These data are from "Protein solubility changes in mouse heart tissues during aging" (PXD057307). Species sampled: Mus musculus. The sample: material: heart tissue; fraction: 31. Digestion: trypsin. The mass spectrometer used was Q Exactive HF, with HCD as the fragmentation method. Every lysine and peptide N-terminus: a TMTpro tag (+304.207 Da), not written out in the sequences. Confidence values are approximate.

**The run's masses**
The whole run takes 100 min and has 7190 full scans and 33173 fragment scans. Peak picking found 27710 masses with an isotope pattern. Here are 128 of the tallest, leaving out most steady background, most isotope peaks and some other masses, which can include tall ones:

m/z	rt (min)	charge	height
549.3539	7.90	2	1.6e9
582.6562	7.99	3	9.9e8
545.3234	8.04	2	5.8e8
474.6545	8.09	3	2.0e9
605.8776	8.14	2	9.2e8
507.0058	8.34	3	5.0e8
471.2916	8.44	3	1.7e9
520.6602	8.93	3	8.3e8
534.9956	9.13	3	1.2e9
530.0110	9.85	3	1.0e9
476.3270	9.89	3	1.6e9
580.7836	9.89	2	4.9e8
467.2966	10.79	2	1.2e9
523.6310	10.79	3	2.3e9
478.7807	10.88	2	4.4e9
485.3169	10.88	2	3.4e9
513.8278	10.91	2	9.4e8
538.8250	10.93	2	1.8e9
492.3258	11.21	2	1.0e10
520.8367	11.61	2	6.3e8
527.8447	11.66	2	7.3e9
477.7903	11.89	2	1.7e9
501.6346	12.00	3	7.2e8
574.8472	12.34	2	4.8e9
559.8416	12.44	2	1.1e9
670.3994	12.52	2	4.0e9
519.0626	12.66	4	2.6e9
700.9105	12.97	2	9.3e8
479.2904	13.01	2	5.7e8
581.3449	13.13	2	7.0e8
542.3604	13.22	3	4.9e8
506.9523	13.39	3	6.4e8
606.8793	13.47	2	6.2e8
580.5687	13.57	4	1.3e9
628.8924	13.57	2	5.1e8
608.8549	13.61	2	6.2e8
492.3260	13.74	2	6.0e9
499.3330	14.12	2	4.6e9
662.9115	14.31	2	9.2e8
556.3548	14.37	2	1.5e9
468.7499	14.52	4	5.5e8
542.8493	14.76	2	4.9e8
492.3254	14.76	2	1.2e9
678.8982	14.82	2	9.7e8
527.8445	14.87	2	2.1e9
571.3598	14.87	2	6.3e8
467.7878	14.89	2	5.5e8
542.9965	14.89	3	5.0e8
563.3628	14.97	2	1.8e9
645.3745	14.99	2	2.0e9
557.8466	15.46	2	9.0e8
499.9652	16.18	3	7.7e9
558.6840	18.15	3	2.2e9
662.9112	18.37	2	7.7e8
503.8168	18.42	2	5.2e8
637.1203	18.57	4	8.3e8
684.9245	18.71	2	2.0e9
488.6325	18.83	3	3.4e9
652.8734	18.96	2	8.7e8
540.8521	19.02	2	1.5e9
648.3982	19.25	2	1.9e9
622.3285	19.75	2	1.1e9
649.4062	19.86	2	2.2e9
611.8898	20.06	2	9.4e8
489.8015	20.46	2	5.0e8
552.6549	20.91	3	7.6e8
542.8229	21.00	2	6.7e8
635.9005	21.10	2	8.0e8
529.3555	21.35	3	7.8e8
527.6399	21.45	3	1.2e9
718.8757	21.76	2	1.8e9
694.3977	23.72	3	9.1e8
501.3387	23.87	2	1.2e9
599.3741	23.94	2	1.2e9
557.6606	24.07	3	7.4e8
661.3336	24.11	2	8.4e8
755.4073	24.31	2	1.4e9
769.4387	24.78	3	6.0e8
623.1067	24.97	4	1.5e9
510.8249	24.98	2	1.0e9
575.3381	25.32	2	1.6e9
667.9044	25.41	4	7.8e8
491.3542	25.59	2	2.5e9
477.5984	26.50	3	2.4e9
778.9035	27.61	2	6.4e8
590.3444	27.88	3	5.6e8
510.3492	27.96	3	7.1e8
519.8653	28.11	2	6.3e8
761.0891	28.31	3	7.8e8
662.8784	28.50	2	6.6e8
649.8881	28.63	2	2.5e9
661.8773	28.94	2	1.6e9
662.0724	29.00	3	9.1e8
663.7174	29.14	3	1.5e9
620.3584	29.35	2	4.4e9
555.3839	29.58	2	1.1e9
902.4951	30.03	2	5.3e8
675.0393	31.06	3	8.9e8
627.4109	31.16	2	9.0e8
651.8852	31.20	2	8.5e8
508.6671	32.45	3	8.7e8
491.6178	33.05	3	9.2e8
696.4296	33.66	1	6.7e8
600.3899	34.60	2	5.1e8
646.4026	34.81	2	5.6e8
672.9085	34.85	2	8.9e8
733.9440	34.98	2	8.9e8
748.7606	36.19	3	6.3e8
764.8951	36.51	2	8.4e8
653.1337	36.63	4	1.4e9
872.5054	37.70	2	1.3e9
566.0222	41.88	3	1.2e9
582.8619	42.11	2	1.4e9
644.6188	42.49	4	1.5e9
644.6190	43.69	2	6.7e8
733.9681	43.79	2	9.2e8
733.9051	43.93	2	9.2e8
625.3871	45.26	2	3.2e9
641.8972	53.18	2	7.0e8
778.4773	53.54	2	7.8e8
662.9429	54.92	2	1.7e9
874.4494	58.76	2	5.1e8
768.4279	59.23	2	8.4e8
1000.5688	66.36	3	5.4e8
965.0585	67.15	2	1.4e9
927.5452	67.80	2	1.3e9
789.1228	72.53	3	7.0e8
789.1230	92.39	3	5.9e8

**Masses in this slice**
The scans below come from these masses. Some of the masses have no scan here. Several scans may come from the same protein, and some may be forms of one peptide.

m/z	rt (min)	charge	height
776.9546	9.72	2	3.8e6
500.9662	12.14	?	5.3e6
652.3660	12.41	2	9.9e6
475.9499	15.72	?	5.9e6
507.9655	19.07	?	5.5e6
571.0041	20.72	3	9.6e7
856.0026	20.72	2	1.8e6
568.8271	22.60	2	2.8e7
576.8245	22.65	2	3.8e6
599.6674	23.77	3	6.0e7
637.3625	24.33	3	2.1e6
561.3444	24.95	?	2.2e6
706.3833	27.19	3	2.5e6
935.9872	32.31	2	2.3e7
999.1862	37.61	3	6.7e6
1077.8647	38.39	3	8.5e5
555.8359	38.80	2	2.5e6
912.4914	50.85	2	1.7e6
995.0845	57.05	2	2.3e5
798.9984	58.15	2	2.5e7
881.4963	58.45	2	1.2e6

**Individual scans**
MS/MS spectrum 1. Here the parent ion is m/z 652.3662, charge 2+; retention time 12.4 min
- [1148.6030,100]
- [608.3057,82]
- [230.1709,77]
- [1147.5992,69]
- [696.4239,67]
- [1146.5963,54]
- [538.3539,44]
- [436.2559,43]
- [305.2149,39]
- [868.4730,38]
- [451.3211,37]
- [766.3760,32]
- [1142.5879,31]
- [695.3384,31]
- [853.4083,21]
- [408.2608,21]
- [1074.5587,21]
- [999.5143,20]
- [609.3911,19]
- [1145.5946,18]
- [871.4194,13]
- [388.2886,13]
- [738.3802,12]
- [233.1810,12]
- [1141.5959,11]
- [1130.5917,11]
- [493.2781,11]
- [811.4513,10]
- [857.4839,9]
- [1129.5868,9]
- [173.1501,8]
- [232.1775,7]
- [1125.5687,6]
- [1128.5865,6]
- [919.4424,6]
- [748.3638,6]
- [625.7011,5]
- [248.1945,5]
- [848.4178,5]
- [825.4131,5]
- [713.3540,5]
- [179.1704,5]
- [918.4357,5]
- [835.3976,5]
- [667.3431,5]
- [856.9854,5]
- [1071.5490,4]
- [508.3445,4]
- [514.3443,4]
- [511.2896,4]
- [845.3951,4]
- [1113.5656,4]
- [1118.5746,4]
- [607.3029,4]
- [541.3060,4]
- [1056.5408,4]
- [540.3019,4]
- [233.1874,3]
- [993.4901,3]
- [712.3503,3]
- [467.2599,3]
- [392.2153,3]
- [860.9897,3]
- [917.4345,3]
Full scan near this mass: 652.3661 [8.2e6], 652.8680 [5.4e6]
Peptide call: MGDSASK (confidence 99%)
Ion assignments:
b3: 608.31
y4: 696.42
y2: 538.35
b1: 436.26
whole tag: 305.21
y6: 868.47
y1: 451.32
b5: 766.38
b4: 695.34
b6: 853.41
a1: 408.26
y3: 609.39
a5: 738.38
b2: 493.28
y5: 811.45
b5-H2O: 748.36
a6: 825.41
b6-H2O: 835.40
a4: 667.34

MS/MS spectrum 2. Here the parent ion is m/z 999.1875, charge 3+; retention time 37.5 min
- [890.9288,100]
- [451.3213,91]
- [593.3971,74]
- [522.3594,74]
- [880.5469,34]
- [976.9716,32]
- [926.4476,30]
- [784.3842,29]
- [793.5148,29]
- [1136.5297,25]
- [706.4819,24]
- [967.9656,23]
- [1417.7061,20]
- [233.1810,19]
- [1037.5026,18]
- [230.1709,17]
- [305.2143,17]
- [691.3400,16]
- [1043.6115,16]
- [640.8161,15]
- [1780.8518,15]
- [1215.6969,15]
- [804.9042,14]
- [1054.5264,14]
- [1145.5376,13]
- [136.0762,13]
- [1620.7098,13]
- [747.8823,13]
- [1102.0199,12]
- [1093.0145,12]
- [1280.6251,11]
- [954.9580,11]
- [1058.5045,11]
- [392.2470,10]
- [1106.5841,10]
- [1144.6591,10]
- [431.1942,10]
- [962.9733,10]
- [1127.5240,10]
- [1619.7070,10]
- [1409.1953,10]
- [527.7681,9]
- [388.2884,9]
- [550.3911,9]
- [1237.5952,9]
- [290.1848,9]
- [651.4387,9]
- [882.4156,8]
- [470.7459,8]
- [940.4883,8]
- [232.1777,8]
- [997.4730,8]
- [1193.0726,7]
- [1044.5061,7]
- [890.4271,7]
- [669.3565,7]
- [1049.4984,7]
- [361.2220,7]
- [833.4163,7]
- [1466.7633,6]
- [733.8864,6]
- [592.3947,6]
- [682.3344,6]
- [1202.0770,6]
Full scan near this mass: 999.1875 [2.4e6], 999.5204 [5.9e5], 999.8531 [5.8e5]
Peptide call: SYNDRNPETLNGDATYSSLAAK (confidence 99%)
Ion assignments:
b13(2+): 890.93
y1: 451.32
y3: 593.40
y2: 522.36
y6: 880.55
b15(2+): 976.97
b14(2+): 926.45
b4: 784.38
y5: 793.51
b18-H2O(2+): 1136.53
y4: 706.48
b15-H2O(2+): 967.97
b6-NH3: 1037.50
whole tag: 305.21
b9(2+): 691.34
y7: 1043.61
b8(2+): 640.82
b13: 1780.85
y9: 1215.70
b11(2+): 804.90
b6: 1054.53
b18(2+): 1145.54
imm. Y: 136.08
b10(2+): 747.88
b17(2+): 1102.02
b17-H2O(2+): 1093.01
b8: 1280.63
b16(2+): 1058.50
b1: 392.25
y18(2+): 1106.58
y8: 1144.66
b6(2+): 527.77
b20(2+): 1237.60
b13-NH3(2+): 882.42
b5(2+): 470.75
b5: 940.49
b19-H2O(2+): 1193.07
b3: 669.36
b16-H2O(2+): 1049.50
b12(2+): 833.42
b9-H2O(2+): 682.33
b19(2+): 1202.08

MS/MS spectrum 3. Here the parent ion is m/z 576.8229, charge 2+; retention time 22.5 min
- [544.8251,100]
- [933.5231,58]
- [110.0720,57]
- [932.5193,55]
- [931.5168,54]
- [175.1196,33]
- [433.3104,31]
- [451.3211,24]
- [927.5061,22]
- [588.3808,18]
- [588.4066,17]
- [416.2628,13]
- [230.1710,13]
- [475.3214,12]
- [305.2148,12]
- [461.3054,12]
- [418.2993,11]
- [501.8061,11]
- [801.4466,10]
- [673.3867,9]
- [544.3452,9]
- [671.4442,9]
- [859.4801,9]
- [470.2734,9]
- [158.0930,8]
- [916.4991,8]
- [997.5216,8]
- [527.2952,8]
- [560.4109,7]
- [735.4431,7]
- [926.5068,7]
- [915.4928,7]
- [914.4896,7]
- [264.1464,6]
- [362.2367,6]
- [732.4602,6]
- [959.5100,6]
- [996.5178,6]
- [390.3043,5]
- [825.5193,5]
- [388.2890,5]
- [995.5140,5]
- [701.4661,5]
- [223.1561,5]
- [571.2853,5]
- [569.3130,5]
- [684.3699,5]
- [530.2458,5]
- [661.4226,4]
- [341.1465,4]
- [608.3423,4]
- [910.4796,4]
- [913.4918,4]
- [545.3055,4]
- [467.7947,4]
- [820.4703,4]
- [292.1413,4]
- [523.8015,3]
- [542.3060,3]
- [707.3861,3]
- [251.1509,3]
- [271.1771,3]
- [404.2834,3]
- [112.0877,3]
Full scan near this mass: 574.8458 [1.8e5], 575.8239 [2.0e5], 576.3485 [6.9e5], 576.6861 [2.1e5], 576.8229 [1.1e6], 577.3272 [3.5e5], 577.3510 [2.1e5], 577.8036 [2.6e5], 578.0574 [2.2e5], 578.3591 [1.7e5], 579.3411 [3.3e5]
Peptide call: GVM[Oxidation]EQLR (confidence 99%)
Ion assignments:
precursor-CH4SO(2+): 544.83
y1: 175.12
a2: 433.31
y3: 416.26
whole tag: 305.21
b2: 461.31
b5-CH4SO: 801.45
b4-CH4SO: 673.39
b3-CH4SO: 544.35
y1-NH3: 158.09
y4-H2O: 527.30
b1: 362.24
b3: 608.34
y4: 545.31
y2-NH3: 271.18
imm. R-NH3: 112.09

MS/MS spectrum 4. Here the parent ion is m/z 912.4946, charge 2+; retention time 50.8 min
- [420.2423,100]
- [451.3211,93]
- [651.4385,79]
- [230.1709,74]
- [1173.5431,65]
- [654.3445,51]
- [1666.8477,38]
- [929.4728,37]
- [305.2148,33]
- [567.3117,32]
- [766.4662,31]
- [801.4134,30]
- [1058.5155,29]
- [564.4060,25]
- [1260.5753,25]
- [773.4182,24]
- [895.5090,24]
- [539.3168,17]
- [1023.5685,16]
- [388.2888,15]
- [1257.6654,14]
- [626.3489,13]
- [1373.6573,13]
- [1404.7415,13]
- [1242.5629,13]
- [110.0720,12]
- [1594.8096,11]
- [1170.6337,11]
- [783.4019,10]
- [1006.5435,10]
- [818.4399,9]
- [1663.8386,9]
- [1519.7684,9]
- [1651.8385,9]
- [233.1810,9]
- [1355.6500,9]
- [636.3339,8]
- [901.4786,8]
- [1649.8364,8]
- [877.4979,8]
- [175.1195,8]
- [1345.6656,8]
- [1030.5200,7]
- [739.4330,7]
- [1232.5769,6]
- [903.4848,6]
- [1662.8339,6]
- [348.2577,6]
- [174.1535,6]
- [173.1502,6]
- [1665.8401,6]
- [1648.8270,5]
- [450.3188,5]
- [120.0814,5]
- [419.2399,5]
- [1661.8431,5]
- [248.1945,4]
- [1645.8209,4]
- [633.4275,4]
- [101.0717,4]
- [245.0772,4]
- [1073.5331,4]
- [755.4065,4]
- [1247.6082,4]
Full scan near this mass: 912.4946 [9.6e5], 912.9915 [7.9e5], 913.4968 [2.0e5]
Peptide call: DFSFQEDSLK (confidence 99%)
Ion assignments:
b1: 420.24
y1: 451.32
y3: 651.44
b7: 1173.54
b3: 654.34
b5: 929.47
whole tag: 305.21
b2: 567.31
y4: 766.47
b4: 801.41
b6: 1058.52
y2: 564.41
b8: 1260.58
a4: 773.42
y5: 895.51
a2: 539.32
y6: 1023.57
y8: 1257.67
a3: 626.35
b9: 1373.66
y9: 1404.74
b8-H2O: 1242.56
y7: 1170.63
b4-H2O: 783.40
y6-NH3: 1006.54
b9-H2O: 1355.65
b3-H2O: 636.33
a5: 901.48
y5-H2O: 877.50
a9: 1345.67
a6: 1030.52
a8: 1232.58
precursor-H2O(2+): 903.48
imm. F: 120.08
y3-H2O: 633.43
imm. Q: 101.07
int(ED): 245.08

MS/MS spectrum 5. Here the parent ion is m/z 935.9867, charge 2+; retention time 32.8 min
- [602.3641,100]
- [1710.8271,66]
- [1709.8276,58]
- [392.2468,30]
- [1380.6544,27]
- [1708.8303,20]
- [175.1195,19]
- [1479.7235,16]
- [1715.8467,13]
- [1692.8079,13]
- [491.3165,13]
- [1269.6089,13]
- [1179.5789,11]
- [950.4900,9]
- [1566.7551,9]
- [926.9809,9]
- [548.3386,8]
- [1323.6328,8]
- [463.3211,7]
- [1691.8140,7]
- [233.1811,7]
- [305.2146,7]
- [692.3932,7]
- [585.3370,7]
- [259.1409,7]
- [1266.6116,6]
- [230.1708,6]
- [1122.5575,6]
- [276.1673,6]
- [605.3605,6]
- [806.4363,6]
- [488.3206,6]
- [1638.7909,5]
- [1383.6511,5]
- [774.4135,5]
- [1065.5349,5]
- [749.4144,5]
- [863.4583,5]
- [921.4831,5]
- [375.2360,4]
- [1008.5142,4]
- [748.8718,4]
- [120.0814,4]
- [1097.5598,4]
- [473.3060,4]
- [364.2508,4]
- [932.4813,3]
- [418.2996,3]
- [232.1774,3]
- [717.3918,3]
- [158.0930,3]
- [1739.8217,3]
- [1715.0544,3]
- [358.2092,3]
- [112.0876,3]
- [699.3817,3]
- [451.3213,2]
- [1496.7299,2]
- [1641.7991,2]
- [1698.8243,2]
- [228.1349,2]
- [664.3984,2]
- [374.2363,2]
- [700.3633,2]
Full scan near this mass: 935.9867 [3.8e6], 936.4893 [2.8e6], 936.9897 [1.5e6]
Peptide call: SVGGSGGGSFGDNLVTR (confidence 99%)
Ion assignments:
y5: 602.36
b1: 392.25
y15: 1380.65
y1: 175.12
y16: 1479.72
b2: 491.32
b12: 1269.61
y12: 1179.58
b9: 950.49
precursor-H2O(2+): 926.98
b3: 548.34
y14: 1323.63
a2: 463.32
whole tag: 305.21
b5: 692.39
y5-NH3: 585.34
y2-NH3: 259.14
y13: 1266.61
y11: 1122.56
y2: 276.17
b4: 605.36
b7: 806.44
y4: 488.32
b13: 1383.65
y7: 774.41
y10: 1065.53
b6: 749.41
b8: 863.46
y8: 921.48
y3: 375.24
y9: 1008.51
imm. F: 120.08
b10: 1097.56
b2-H2O: 473.31
a1: 364.25
b9-H2O: 932.48
y6: 717.39
y1-NH3: 158.09
y3-NH3: 358.21
imm. R-NH3: 112.09
y6-H2O: 699.38
b14: 1496.73
int(NL): 228.13
a5: 664.40
y6-NH3: 700.36

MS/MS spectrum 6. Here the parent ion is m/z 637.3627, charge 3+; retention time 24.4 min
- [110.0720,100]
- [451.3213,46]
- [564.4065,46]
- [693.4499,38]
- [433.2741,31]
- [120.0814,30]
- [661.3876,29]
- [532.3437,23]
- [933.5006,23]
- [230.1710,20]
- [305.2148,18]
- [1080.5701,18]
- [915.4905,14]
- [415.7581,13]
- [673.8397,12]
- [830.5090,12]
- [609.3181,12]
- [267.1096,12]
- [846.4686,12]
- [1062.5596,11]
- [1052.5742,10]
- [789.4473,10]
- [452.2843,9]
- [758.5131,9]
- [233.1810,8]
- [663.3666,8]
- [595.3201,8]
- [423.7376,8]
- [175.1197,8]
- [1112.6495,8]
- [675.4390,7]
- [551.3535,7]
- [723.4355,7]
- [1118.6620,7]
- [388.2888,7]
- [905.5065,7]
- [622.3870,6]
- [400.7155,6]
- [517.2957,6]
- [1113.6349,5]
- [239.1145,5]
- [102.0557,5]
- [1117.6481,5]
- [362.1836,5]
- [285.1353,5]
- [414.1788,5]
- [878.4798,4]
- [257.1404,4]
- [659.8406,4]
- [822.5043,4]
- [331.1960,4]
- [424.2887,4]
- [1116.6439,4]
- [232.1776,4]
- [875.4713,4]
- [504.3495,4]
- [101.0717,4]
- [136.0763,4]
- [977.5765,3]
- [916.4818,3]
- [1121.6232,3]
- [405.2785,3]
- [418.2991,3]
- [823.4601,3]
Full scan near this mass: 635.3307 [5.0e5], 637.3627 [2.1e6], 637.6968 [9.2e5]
Peptide call: QVEQGSFHELK (confidence 99%)
Ion assignments:
imm. H: 110.07
y1: 451.32
y2: 564.41
y3: 693.45
b1: 433.27
imm. F: 120.08
b3: 661.39
b2: 532.34
b6: 933.50
whole tag: 305.21
b7: 1080.57
b6-H2O: 915.49
y4(2+): 415.76
b9(2+): 673.84
y4: 830.51
b8(2+): 609.32
int(HE): 267.11
b5: 846.47
b7-H2O: 1062.56
a7: 1052.57
b4: 789.45
y3-H2O: 675.44
a6: 905.51
int(HE-CO): 239.11
imm. E: 102.06
int(FH): 285.14
int(FHE): 414.18
int(FH-CO): 257.14
a2: 504.35
imm. Q: 101.07
y5: 977.58
b6-NH3: 916.48
y7: 1121.62
a1: 405.28

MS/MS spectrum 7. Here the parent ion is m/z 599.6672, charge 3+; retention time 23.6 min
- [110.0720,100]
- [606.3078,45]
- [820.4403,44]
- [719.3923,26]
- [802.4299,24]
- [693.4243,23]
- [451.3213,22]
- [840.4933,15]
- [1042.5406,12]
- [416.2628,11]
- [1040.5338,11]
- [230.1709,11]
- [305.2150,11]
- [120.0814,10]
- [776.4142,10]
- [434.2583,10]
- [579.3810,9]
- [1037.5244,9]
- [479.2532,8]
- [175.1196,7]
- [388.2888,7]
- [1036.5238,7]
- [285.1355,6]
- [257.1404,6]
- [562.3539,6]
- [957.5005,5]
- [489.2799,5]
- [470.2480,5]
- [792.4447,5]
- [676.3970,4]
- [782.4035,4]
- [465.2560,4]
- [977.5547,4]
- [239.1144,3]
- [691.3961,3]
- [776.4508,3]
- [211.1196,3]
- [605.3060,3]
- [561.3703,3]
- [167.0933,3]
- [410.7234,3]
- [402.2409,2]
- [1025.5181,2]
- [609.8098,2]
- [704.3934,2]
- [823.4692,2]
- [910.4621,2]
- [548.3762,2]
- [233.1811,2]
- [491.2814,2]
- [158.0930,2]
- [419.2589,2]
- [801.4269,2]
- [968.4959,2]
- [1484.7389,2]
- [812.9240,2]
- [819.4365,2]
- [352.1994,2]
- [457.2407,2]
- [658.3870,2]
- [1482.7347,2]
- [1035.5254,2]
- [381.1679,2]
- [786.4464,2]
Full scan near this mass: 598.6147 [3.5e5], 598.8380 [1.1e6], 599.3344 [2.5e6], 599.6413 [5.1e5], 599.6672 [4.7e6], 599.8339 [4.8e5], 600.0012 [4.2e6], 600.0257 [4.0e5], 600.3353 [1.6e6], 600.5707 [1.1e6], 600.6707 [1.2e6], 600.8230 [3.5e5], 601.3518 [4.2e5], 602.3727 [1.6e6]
Peptide call: EGDLTHFNQK (confidence 99%)
Ion assignments:
imm. H: 110.07
b3: 606.31
b5: 820.44
b4: 719.39
b5-H2O: 802.43
y3: 693.42
y1: 451.32
y4: 840.49
whole tag: 305.22
imm. F: 120.08
b1: 434.26
y2: 579.38
b6(2+): 479.25
int(HF): 285.14
int(HF-CO): 257.14
y2-NH3: 562.35
b6: 957.50
y5(2+): 489.28
b6-H2O(2+): 470.25
a5: 792.44
y3-NH3: 676.40
y5: 977.55
int(TH): 239.11
a4: 691.40
int(TH-CO): 211.12
y2-H2O: 561.37
b8(2+): 609.81
y4-NH3: 823.47
b2: 491.28
int(LTH): 352.20

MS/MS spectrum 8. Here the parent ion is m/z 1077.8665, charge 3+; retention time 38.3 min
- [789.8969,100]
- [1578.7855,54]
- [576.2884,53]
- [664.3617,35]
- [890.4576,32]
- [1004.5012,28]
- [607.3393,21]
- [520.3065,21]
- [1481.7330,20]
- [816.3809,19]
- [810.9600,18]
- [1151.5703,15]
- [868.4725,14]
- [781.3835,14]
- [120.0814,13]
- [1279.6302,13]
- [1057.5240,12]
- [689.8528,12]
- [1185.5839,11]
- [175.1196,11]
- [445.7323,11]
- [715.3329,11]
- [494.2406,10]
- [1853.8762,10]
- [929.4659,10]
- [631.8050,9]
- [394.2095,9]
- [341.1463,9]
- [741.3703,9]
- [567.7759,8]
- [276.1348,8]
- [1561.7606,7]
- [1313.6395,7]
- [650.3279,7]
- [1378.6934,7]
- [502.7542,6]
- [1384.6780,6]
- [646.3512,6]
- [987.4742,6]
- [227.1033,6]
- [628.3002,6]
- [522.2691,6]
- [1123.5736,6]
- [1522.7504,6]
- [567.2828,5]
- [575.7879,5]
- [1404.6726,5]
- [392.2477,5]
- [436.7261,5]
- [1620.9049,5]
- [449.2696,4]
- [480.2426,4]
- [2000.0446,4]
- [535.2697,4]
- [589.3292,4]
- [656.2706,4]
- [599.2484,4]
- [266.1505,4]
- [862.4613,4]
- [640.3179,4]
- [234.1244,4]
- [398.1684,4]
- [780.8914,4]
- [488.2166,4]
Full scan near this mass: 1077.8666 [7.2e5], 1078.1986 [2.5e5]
Peptide call: SGASGPENFQVGSMPPAQQQITSGQMHR (confidence 99%)
Ion assignments:
y14(2+): 789.90
y14: 1578.79
b5: 664.36
b7: 890.46
b8: 1004.50
b4: 607.34
b3: 520.31
y13: 1481.73
y7: 816.38
b9: 1151.57
y14-NH3(2+): 781.38
imm. F: 120.08
b10: 1279.63
y9: 1057.52
y10: 1185.58
y1: 175.12
y6: 715.33
y17: 1853.88
y8: 929.47
int(PPAQ): 394.21
int(PEN): 341.15
y13(2+): 741.37
int(FQ): 276.13
y14-NH3: 1561.76
y11: 1313.64
int(PPAQQQ): 650.33
b11: 1378.69
y12: 1384.68
b5-H2O: 646.35
b8-NH3: 987.47
int(PE): 227.10
y5: 628.30
int(PPAQQ): 522.27
a9: 1123.57
b13: 1522.75
b1: 392.25
b2: 449.27
b4-H2O: 589.33
int(PPA): 266.15
a7: 862.46
int(GPEN): 398.17
y14-H2O(2+): 780.89
int(PENF): 488.22

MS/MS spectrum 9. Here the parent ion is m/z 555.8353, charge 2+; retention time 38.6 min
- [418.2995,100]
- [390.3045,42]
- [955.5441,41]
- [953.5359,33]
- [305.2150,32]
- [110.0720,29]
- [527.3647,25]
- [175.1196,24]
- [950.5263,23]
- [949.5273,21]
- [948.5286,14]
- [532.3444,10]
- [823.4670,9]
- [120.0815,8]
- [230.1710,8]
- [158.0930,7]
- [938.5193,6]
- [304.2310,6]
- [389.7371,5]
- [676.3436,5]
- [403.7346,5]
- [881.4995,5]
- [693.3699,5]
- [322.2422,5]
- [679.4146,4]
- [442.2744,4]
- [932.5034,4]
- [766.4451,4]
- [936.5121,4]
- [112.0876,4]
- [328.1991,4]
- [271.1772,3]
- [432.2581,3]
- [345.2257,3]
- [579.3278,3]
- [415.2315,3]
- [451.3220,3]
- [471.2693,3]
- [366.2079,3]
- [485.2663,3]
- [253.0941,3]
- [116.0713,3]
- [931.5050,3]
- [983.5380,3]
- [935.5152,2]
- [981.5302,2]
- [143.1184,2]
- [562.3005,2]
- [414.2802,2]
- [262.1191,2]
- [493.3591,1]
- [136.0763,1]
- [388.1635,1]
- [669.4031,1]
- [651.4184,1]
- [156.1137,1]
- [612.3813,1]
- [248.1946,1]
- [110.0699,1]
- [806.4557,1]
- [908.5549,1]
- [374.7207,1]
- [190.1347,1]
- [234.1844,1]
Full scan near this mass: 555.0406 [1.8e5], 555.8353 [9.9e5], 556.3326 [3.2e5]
Peptide call: LNFSGLR (confidence 99%)
Ion assignments:
b1: 418.30
a1: 390.30
whole tag: 305.22
y1: 175.12
b2: 532.34
b5: 823.47
imm. F: 120.08
y1-NH3: 158.09
y6-NH3: 676.34
y6: 693.37
b3: 679.41
b4: 766.45
imm. R-NH3: 112.09
y3-NH3: 328.20
y2-NH3: 271.18
y4: 432.26
y3: 345.23
y5: 579.33
y4-NH3: 415.23
y5-NH3: 562.30
int(NF): 262.12
a3: 651.42

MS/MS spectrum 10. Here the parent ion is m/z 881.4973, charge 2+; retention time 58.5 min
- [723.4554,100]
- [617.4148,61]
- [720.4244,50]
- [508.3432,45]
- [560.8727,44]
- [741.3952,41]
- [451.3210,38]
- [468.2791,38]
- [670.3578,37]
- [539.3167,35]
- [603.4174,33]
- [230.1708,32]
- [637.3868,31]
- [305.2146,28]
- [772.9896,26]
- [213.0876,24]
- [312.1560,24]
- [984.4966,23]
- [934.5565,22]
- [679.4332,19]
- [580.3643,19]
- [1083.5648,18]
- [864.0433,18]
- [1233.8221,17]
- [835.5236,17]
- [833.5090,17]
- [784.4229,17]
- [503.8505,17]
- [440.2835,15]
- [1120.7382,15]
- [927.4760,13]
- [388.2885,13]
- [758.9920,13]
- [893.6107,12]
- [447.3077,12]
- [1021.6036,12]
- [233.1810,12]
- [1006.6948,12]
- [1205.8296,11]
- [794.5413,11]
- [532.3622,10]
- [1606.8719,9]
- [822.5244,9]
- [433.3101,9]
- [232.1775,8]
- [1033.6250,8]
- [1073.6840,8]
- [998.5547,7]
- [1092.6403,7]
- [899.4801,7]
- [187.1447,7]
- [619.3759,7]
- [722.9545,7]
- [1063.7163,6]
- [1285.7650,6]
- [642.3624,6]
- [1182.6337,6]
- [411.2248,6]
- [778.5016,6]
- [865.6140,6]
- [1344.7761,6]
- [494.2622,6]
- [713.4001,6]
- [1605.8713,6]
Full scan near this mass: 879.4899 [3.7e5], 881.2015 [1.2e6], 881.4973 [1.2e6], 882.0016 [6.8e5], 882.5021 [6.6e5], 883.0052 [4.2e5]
Peptide call: YAMAWGVVEK (confidence 99%)
Ion assignments:
b4: 741.40
y1: 451.32
b1: 468.28
b3: 670.36
b2: 539.32
whole tag: 305.21
b6: 984.50
y3: 679.43
y2: 580.36
b7: 1083.56
y5: 835.52
a1: 440.28
b5: 927.48
y6: 1021.60
y1-H2O: 433.31
y7: 1092.64
a5: 899.48
a3: 642.36
b8: 1182.63
y4: 778.50
a4: 713.40
Likely co-fragmented peptide: GKVIGGLPDVVTIM[Oxidation]EGK, 3+, precursor 881.20. Ions: y2 508.34, y3 637.39, y4 784.42, b2 794.54, b3 893.61, y6 998.55, b4 1006.69, b5 1063.72, b6 1120.74, b7 1233.82

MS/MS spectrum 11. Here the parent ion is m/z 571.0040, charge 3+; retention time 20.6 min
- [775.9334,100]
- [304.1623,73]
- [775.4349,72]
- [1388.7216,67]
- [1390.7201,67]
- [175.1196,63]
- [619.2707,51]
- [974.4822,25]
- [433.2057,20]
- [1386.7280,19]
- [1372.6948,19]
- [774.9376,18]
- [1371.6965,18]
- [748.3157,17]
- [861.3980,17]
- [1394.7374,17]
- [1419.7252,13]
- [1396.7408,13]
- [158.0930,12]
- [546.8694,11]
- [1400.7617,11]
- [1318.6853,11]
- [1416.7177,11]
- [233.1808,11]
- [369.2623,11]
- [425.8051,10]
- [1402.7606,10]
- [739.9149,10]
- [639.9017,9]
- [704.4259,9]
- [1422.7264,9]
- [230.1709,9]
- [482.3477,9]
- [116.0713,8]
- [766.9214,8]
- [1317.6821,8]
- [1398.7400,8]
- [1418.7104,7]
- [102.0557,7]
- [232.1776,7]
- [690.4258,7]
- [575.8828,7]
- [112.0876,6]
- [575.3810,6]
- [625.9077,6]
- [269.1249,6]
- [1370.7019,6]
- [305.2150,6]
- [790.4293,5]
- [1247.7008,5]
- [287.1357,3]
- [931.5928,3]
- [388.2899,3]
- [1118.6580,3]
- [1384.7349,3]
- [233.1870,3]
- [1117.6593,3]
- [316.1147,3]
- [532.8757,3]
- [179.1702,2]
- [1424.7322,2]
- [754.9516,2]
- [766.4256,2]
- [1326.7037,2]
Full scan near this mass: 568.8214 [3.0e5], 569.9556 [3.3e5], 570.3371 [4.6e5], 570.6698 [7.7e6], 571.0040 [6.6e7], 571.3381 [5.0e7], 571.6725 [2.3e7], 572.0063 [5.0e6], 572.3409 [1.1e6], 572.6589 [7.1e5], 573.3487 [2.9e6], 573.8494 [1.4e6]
Peptide call: KLLEGEEER (confidence 99%)
Ion assignments:
y2: 304.16
y1: 175.12
y5: 619.27
y8: 974.48
y3: 433.21
y6: 748.32
y7: 861.40
y1-NH3: 158.09
b4(2+): 546.87
b1(2+): 369.26
b2(2+): 425.81
b6(2+): 639.90
b7(2+): 704.43
b3(2+): 482.35
imm. E: 102.06
b5(2+) M+1: 575.88
imm. R-NH3: 112.09
b5(2+): 575.38
whole tag: 305.22
y2-NH3: 287.14
int(EGE): 316.11

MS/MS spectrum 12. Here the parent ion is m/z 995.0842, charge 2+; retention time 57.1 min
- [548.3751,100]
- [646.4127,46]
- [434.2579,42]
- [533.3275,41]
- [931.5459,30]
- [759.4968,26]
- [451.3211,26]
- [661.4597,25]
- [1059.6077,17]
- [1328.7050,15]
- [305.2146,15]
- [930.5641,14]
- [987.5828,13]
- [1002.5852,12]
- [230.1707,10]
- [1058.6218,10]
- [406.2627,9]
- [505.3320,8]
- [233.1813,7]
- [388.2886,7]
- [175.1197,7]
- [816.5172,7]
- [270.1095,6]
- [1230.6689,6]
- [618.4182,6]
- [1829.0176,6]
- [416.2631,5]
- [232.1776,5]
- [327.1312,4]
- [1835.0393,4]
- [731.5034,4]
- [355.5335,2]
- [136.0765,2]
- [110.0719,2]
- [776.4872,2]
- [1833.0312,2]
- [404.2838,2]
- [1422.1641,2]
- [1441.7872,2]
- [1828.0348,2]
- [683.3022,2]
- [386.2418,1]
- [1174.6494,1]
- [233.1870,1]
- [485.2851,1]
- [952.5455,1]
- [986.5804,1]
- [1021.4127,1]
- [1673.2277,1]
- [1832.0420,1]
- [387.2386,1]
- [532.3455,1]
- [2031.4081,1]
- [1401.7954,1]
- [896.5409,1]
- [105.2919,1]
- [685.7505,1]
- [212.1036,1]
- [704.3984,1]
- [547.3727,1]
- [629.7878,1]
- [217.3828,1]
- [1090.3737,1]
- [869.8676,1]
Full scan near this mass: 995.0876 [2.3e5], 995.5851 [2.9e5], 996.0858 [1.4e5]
Peptide call: EVLLGDAGPGDLPK (confidence 99%)
Ion assignments:
y2: 548.38
b3: 646.41
b1: 434.26
b2: 533.33
b6: 931.55
b4: 759.50
y1: 451.32
y3: 661.46
b8: 1059.61
b11: 1328.71
whole tag: 305.21
y6: 930.56
y7: 987.58
b7: 1002.59
y8: 1058.62
a1: 406.26
a2: 505.33
b5: 816.52
int(PGD): 270.11
y10: 1230.67
a3: 618.42
int(GPGD): 327.13
a4: 731.50
y4: 776.49
b12: 1441.79
y7-H2O(2+): 485.29
int(GPG): 212.10

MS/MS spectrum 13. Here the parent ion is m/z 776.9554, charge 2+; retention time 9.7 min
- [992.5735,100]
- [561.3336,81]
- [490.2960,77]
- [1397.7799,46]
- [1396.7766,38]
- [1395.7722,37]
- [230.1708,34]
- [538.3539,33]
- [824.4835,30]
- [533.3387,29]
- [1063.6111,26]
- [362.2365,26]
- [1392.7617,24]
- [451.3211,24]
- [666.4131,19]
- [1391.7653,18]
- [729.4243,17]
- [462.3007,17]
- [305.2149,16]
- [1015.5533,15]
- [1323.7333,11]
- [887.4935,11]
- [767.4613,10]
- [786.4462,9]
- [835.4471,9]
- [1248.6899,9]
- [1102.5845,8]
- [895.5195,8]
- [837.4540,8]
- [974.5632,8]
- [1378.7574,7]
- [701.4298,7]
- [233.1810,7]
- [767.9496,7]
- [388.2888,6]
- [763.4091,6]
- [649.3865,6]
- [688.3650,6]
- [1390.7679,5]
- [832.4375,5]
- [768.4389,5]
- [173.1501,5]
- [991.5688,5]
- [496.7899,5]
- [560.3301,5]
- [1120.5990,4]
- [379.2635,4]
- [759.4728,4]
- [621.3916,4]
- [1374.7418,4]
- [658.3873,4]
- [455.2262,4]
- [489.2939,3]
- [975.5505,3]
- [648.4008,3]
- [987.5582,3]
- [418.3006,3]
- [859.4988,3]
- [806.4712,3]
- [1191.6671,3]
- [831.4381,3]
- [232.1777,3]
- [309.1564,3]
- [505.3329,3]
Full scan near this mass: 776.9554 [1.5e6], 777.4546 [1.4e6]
Peptide call: GQAPAGTQSK (confidence 99%)
Ion assignments:
y7: 992.57
b3: 561.33
b2: 490.30
y2: 538.35
y5: 824.48
a3: 533.34
y8: 1063.61
b1: 362.24
y1: 451.32
y3: 666.41
b5: 729.42
a2: 462.30
whole tag: 305.21
b8: 1015.55
b7: 887.49
y4: 767.46
b6: 786.45
b9: 1102.58
y6: 895.52
y7-H2O: 974.56
a5: 701.43
precursor-H2O(2+): 767.95
y3-NH3: 649.39
precursor-NH3(2+): 768.44
y7(2+): 496.79
b4: 658.39
int(PAGTQ): 455.23
y7-NH3: 975.55
y3-H2O: 648.40
a8: 987.56
a7: 859.50
y5-H2O: 806.47
y9: 1191.67

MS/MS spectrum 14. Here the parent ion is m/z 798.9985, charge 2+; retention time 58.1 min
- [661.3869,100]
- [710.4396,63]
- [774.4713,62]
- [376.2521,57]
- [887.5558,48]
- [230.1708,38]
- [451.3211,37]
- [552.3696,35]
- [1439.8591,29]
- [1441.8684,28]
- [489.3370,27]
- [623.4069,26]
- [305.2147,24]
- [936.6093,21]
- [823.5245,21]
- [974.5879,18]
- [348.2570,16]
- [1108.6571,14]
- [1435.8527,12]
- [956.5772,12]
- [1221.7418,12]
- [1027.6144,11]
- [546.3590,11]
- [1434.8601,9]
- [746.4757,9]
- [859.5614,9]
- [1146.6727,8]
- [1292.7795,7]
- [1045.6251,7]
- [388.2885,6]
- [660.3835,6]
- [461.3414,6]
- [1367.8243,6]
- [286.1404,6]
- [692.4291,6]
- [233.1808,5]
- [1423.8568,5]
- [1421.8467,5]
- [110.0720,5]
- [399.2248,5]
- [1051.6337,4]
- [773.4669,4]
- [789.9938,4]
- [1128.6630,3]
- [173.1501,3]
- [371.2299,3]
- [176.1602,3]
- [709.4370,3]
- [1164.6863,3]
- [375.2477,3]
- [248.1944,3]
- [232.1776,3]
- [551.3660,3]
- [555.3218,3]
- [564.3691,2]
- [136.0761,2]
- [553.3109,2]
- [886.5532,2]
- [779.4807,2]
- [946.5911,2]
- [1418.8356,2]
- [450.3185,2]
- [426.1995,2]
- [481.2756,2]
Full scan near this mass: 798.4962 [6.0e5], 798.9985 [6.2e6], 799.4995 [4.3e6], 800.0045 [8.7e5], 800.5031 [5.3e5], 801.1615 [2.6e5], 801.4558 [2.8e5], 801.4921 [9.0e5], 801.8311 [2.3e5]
Peptide call: ALGDLISATK (confidence 99%)
Ion assignments:
b4: 661.39
y4: 710.44
b5: 774.47
b1: 376.25
b6: 887.56
y1: 451.32
y2: 552.37
b2: 489.34
y3: 623.41
whole tag: 305.21
y6: 936.61
y5: 823.52
b7: 974.59
a1: 348.26
y8: 1108.66
b7-H2O: 956.58
y9: 1221.74
b8-H2O: 1027.61
b3: 546.36
a5: 746.48
a6: 859.56
b9: 1146.67
b8: 1045.63
a2: 461.34
int(LGD): 286.14
y4-H2O: 692.43
int(LGDL): 399.22
y7: 1051.63
precursor-H2O(2+): 789.99
b9-H2O: 1128.66
a7: 946.59

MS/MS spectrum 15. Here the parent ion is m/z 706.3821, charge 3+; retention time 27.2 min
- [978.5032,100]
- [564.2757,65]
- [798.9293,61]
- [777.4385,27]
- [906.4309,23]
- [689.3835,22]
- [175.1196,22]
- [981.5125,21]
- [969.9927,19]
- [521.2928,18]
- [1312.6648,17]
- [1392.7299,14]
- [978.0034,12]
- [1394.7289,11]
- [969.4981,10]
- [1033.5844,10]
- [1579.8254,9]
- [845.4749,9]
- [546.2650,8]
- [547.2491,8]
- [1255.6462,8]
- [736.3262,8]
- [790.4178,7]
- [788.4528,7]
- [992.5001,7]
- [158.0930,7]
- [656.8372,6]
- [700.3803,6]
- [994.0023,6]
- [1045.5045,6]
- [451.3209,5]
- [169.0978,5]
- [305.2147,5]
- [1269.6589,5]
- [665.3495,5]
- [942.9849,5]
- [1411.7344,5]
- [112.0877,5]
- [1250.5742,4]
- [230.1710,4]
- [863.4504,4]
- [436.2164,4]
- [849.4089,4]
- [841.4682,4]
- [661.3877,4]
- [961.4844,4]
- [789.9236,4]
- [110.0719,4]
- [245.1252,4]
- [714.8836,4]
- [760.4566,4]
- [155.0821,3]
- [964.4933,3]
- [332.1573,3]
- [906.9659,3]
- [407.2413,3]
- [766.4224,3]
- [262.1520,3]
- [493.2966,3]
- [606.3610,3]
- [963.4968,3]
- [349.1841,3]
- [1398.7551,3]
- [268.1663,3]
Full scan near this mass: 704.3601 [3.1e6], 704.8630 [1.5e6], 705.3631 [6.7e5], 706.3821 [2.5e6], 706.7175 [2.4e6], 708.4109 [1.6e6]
Peptide call: SEPAVGPLRGLGDQSSSR (confidence 99%)
Ion assignments:
y5: 564.28
y16(2+): 798.93
b13(2+): 777.44
y9: 906.43
b4: 689.38
y1: 175.12
b2: 521.29
y13-NH3: 1312.66
y16-NH3: 1579.83
b6: 845.47
y5-H2O: 546.27
y5-NH3: 547.25
y12-NH3: 1255.65
y7: 736.33
y16-NH3(2+): 790.42
b5: 788.45
y1-NH3: 158.09
y13-NH3(2+): 656.84
precursor-H2O(3+): 700.38
y10-NH3: 1045.50
int(PA): 169.10
whole tag: 305.21
y13(2+): 665.35
y14-NH3: 1411.73
imm. R-NH3: 112.09
y17(2+): 863.45
y4: 436.22
y8: 849.41
b14(2+): 841.47
a4: 661.39
y16-H2O(2+): 789.92
y2-NH3: 245.13
y14(2+): 714.88
a5: 760.46
int(GP): 155.08
y3-NH3: 332.16
y2: 262.15
a2: 493.30
b9(2+): 606.36
b17-NH3(2+): 963.50
y3: 349.18
int(PAV): 268.17

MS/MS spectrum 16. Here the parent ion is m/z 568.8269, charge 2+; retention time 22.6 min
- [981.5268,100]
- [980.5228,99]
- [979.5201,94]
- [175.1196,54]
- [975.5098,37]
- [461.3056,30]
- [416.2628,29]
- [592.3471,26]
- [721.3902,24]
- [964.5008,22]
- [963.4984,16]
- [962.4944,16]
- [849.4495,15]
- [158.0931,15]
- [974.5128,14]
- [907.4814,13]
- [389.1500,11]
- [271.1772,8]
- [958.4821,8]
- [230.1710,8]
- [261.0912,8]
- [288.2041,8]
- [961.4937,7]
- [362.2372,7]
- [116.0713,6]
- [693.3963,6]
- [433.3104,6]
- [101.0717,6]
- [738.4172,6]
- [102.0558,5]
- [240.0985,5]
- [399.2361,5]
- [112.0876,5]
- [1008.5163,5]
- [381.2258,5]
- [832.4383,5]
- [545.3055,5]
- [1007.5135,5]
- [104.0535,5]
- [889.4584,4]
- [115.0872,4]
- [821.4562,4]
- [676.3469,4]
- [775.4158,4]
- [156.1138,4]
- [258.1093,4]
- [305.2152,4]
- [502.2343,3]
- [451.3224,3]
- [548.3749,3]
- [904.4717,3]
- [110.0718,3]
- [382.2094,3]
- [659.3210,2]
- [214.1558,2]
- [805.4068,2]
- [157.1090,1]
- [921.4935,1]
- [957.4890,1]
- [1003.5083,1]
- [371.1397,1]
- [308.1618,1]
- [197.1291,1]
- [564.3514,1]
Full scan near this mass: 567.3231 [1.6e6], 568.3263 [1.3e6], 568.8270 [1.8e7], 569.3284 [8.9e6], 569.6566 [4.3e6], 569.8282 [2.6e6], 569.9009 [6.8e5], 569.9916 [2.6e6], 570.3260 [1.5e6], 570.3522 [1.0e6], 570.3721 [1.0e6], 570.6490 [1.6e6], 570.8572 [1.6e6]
Relative to scan 3, the neutral mass is about 15.99 Da lighter. Shared peaks include scan 3's b1, b2, y1, y3 and y4. Shifted by that mass: scan 3's b3 to 592.35.
Peptide call: GVMEQLR (confidence 99%)
Ion assignments:
y1: 175.12
b2: 461.31
y3: 416.26
b3: 592.35
b4: 721.39
b5: 849.45
y1-NH3: 158.09
int(MEQ): 389.15
y2-NH3: 271.18
y2: 288.20
b1: 362.24
a4: 693.40
a2: 433.31
imm. Q: 101.07
imm. E: 102.06
y3-NH3: 399.24
imm. R-NH3: 112.09
y4: 545.31
imm. M: 104.05
a5: 821.46
y5: 676.35
y6: 775.42
whole tag: 305.22
int(MEQL): 502.23
y5-NH3: 659.32
y1-H2O: 157.11
int(MEQ-H2O): 371.14
a3: 564.35

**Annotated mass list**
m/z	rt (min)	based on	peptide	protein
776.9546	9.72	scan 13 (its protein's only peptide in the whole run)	GQAPAGTQSK	Sec16a (rests on one peptide)
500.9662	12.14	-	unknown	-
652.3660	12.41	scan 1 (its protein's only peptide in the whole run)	MGDSASK	Msra (rests on one peptide)
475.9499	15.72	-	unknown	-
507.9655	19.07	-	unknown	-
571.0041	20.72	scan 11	KLLEGEEER	Lmna (or a close relative)
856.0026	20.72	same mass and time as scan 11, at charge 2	KLLEGEEER	Lmna (or a close relative)
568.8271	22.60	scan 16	GVMEQLR	Xdh
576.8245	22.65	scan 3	GVM[Oxidation]EQLR	Xdh
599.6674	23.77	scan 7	EGDLTHFNQK	Xdh
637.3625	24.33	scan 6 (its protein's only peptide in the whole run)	QVEQGSFHELK	Itgb4 (rests on one peptide)
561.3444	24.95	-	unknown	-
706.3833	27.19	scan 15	SEPAVGPLRGLGDQSSSR	Sorbs2
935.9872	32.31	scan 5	SVGGSGGGSFGDNLVTR	Lmna
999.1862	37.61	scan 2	SYNDRNPETLNGDATYSSLAAK	Sorbs2
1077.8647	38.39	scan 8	SGASGPENFQVGSMPPAQQQITSGQMHR	Tln1
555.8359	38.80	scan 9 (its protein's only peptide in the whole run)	LNFSGLR	Cbr2 (rests on one peptide)
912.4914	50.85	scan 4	DFSFQEDSLK	Utrn
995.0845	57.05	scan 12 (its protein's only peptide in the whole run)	EVLLGDAGPGDLPK	Slc33a1 (rests on one peptide)
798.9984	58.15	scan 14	ALGDLISATK	Tln1
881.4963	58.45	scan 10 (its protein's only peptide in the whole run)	YAMAWGVVEK	Lactb (rests on one peptide)

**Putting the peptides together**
- Scans 2 and 15: 2 peptides of Sorbin and SH3 domain-containing protein 2 (Sorbs2, Q3UTJ2). These scans cover residues 47-68 and 339-356 of its 1180 residues.
- Scans 3, 7 and 16: 2 peptides of Xanthine dehydrogenase/oxidase (Xdh, Q00519). These scans cover residues 331-337 and 952-961 of its 1335 residues.
- Scans 5 and 11: 2 peptides of Prelamin-A/C (Lmna, P48678). These scans cover residues 378-386 and 629-645 of its 665 residues. 1 of the peptides could also come from a close relative.
- Scans 8 and 14: 2 peptides of Talin-1 (Tln1, P26039). These scans cover residues 455-482 and 2090-2099 of its 2541 residues.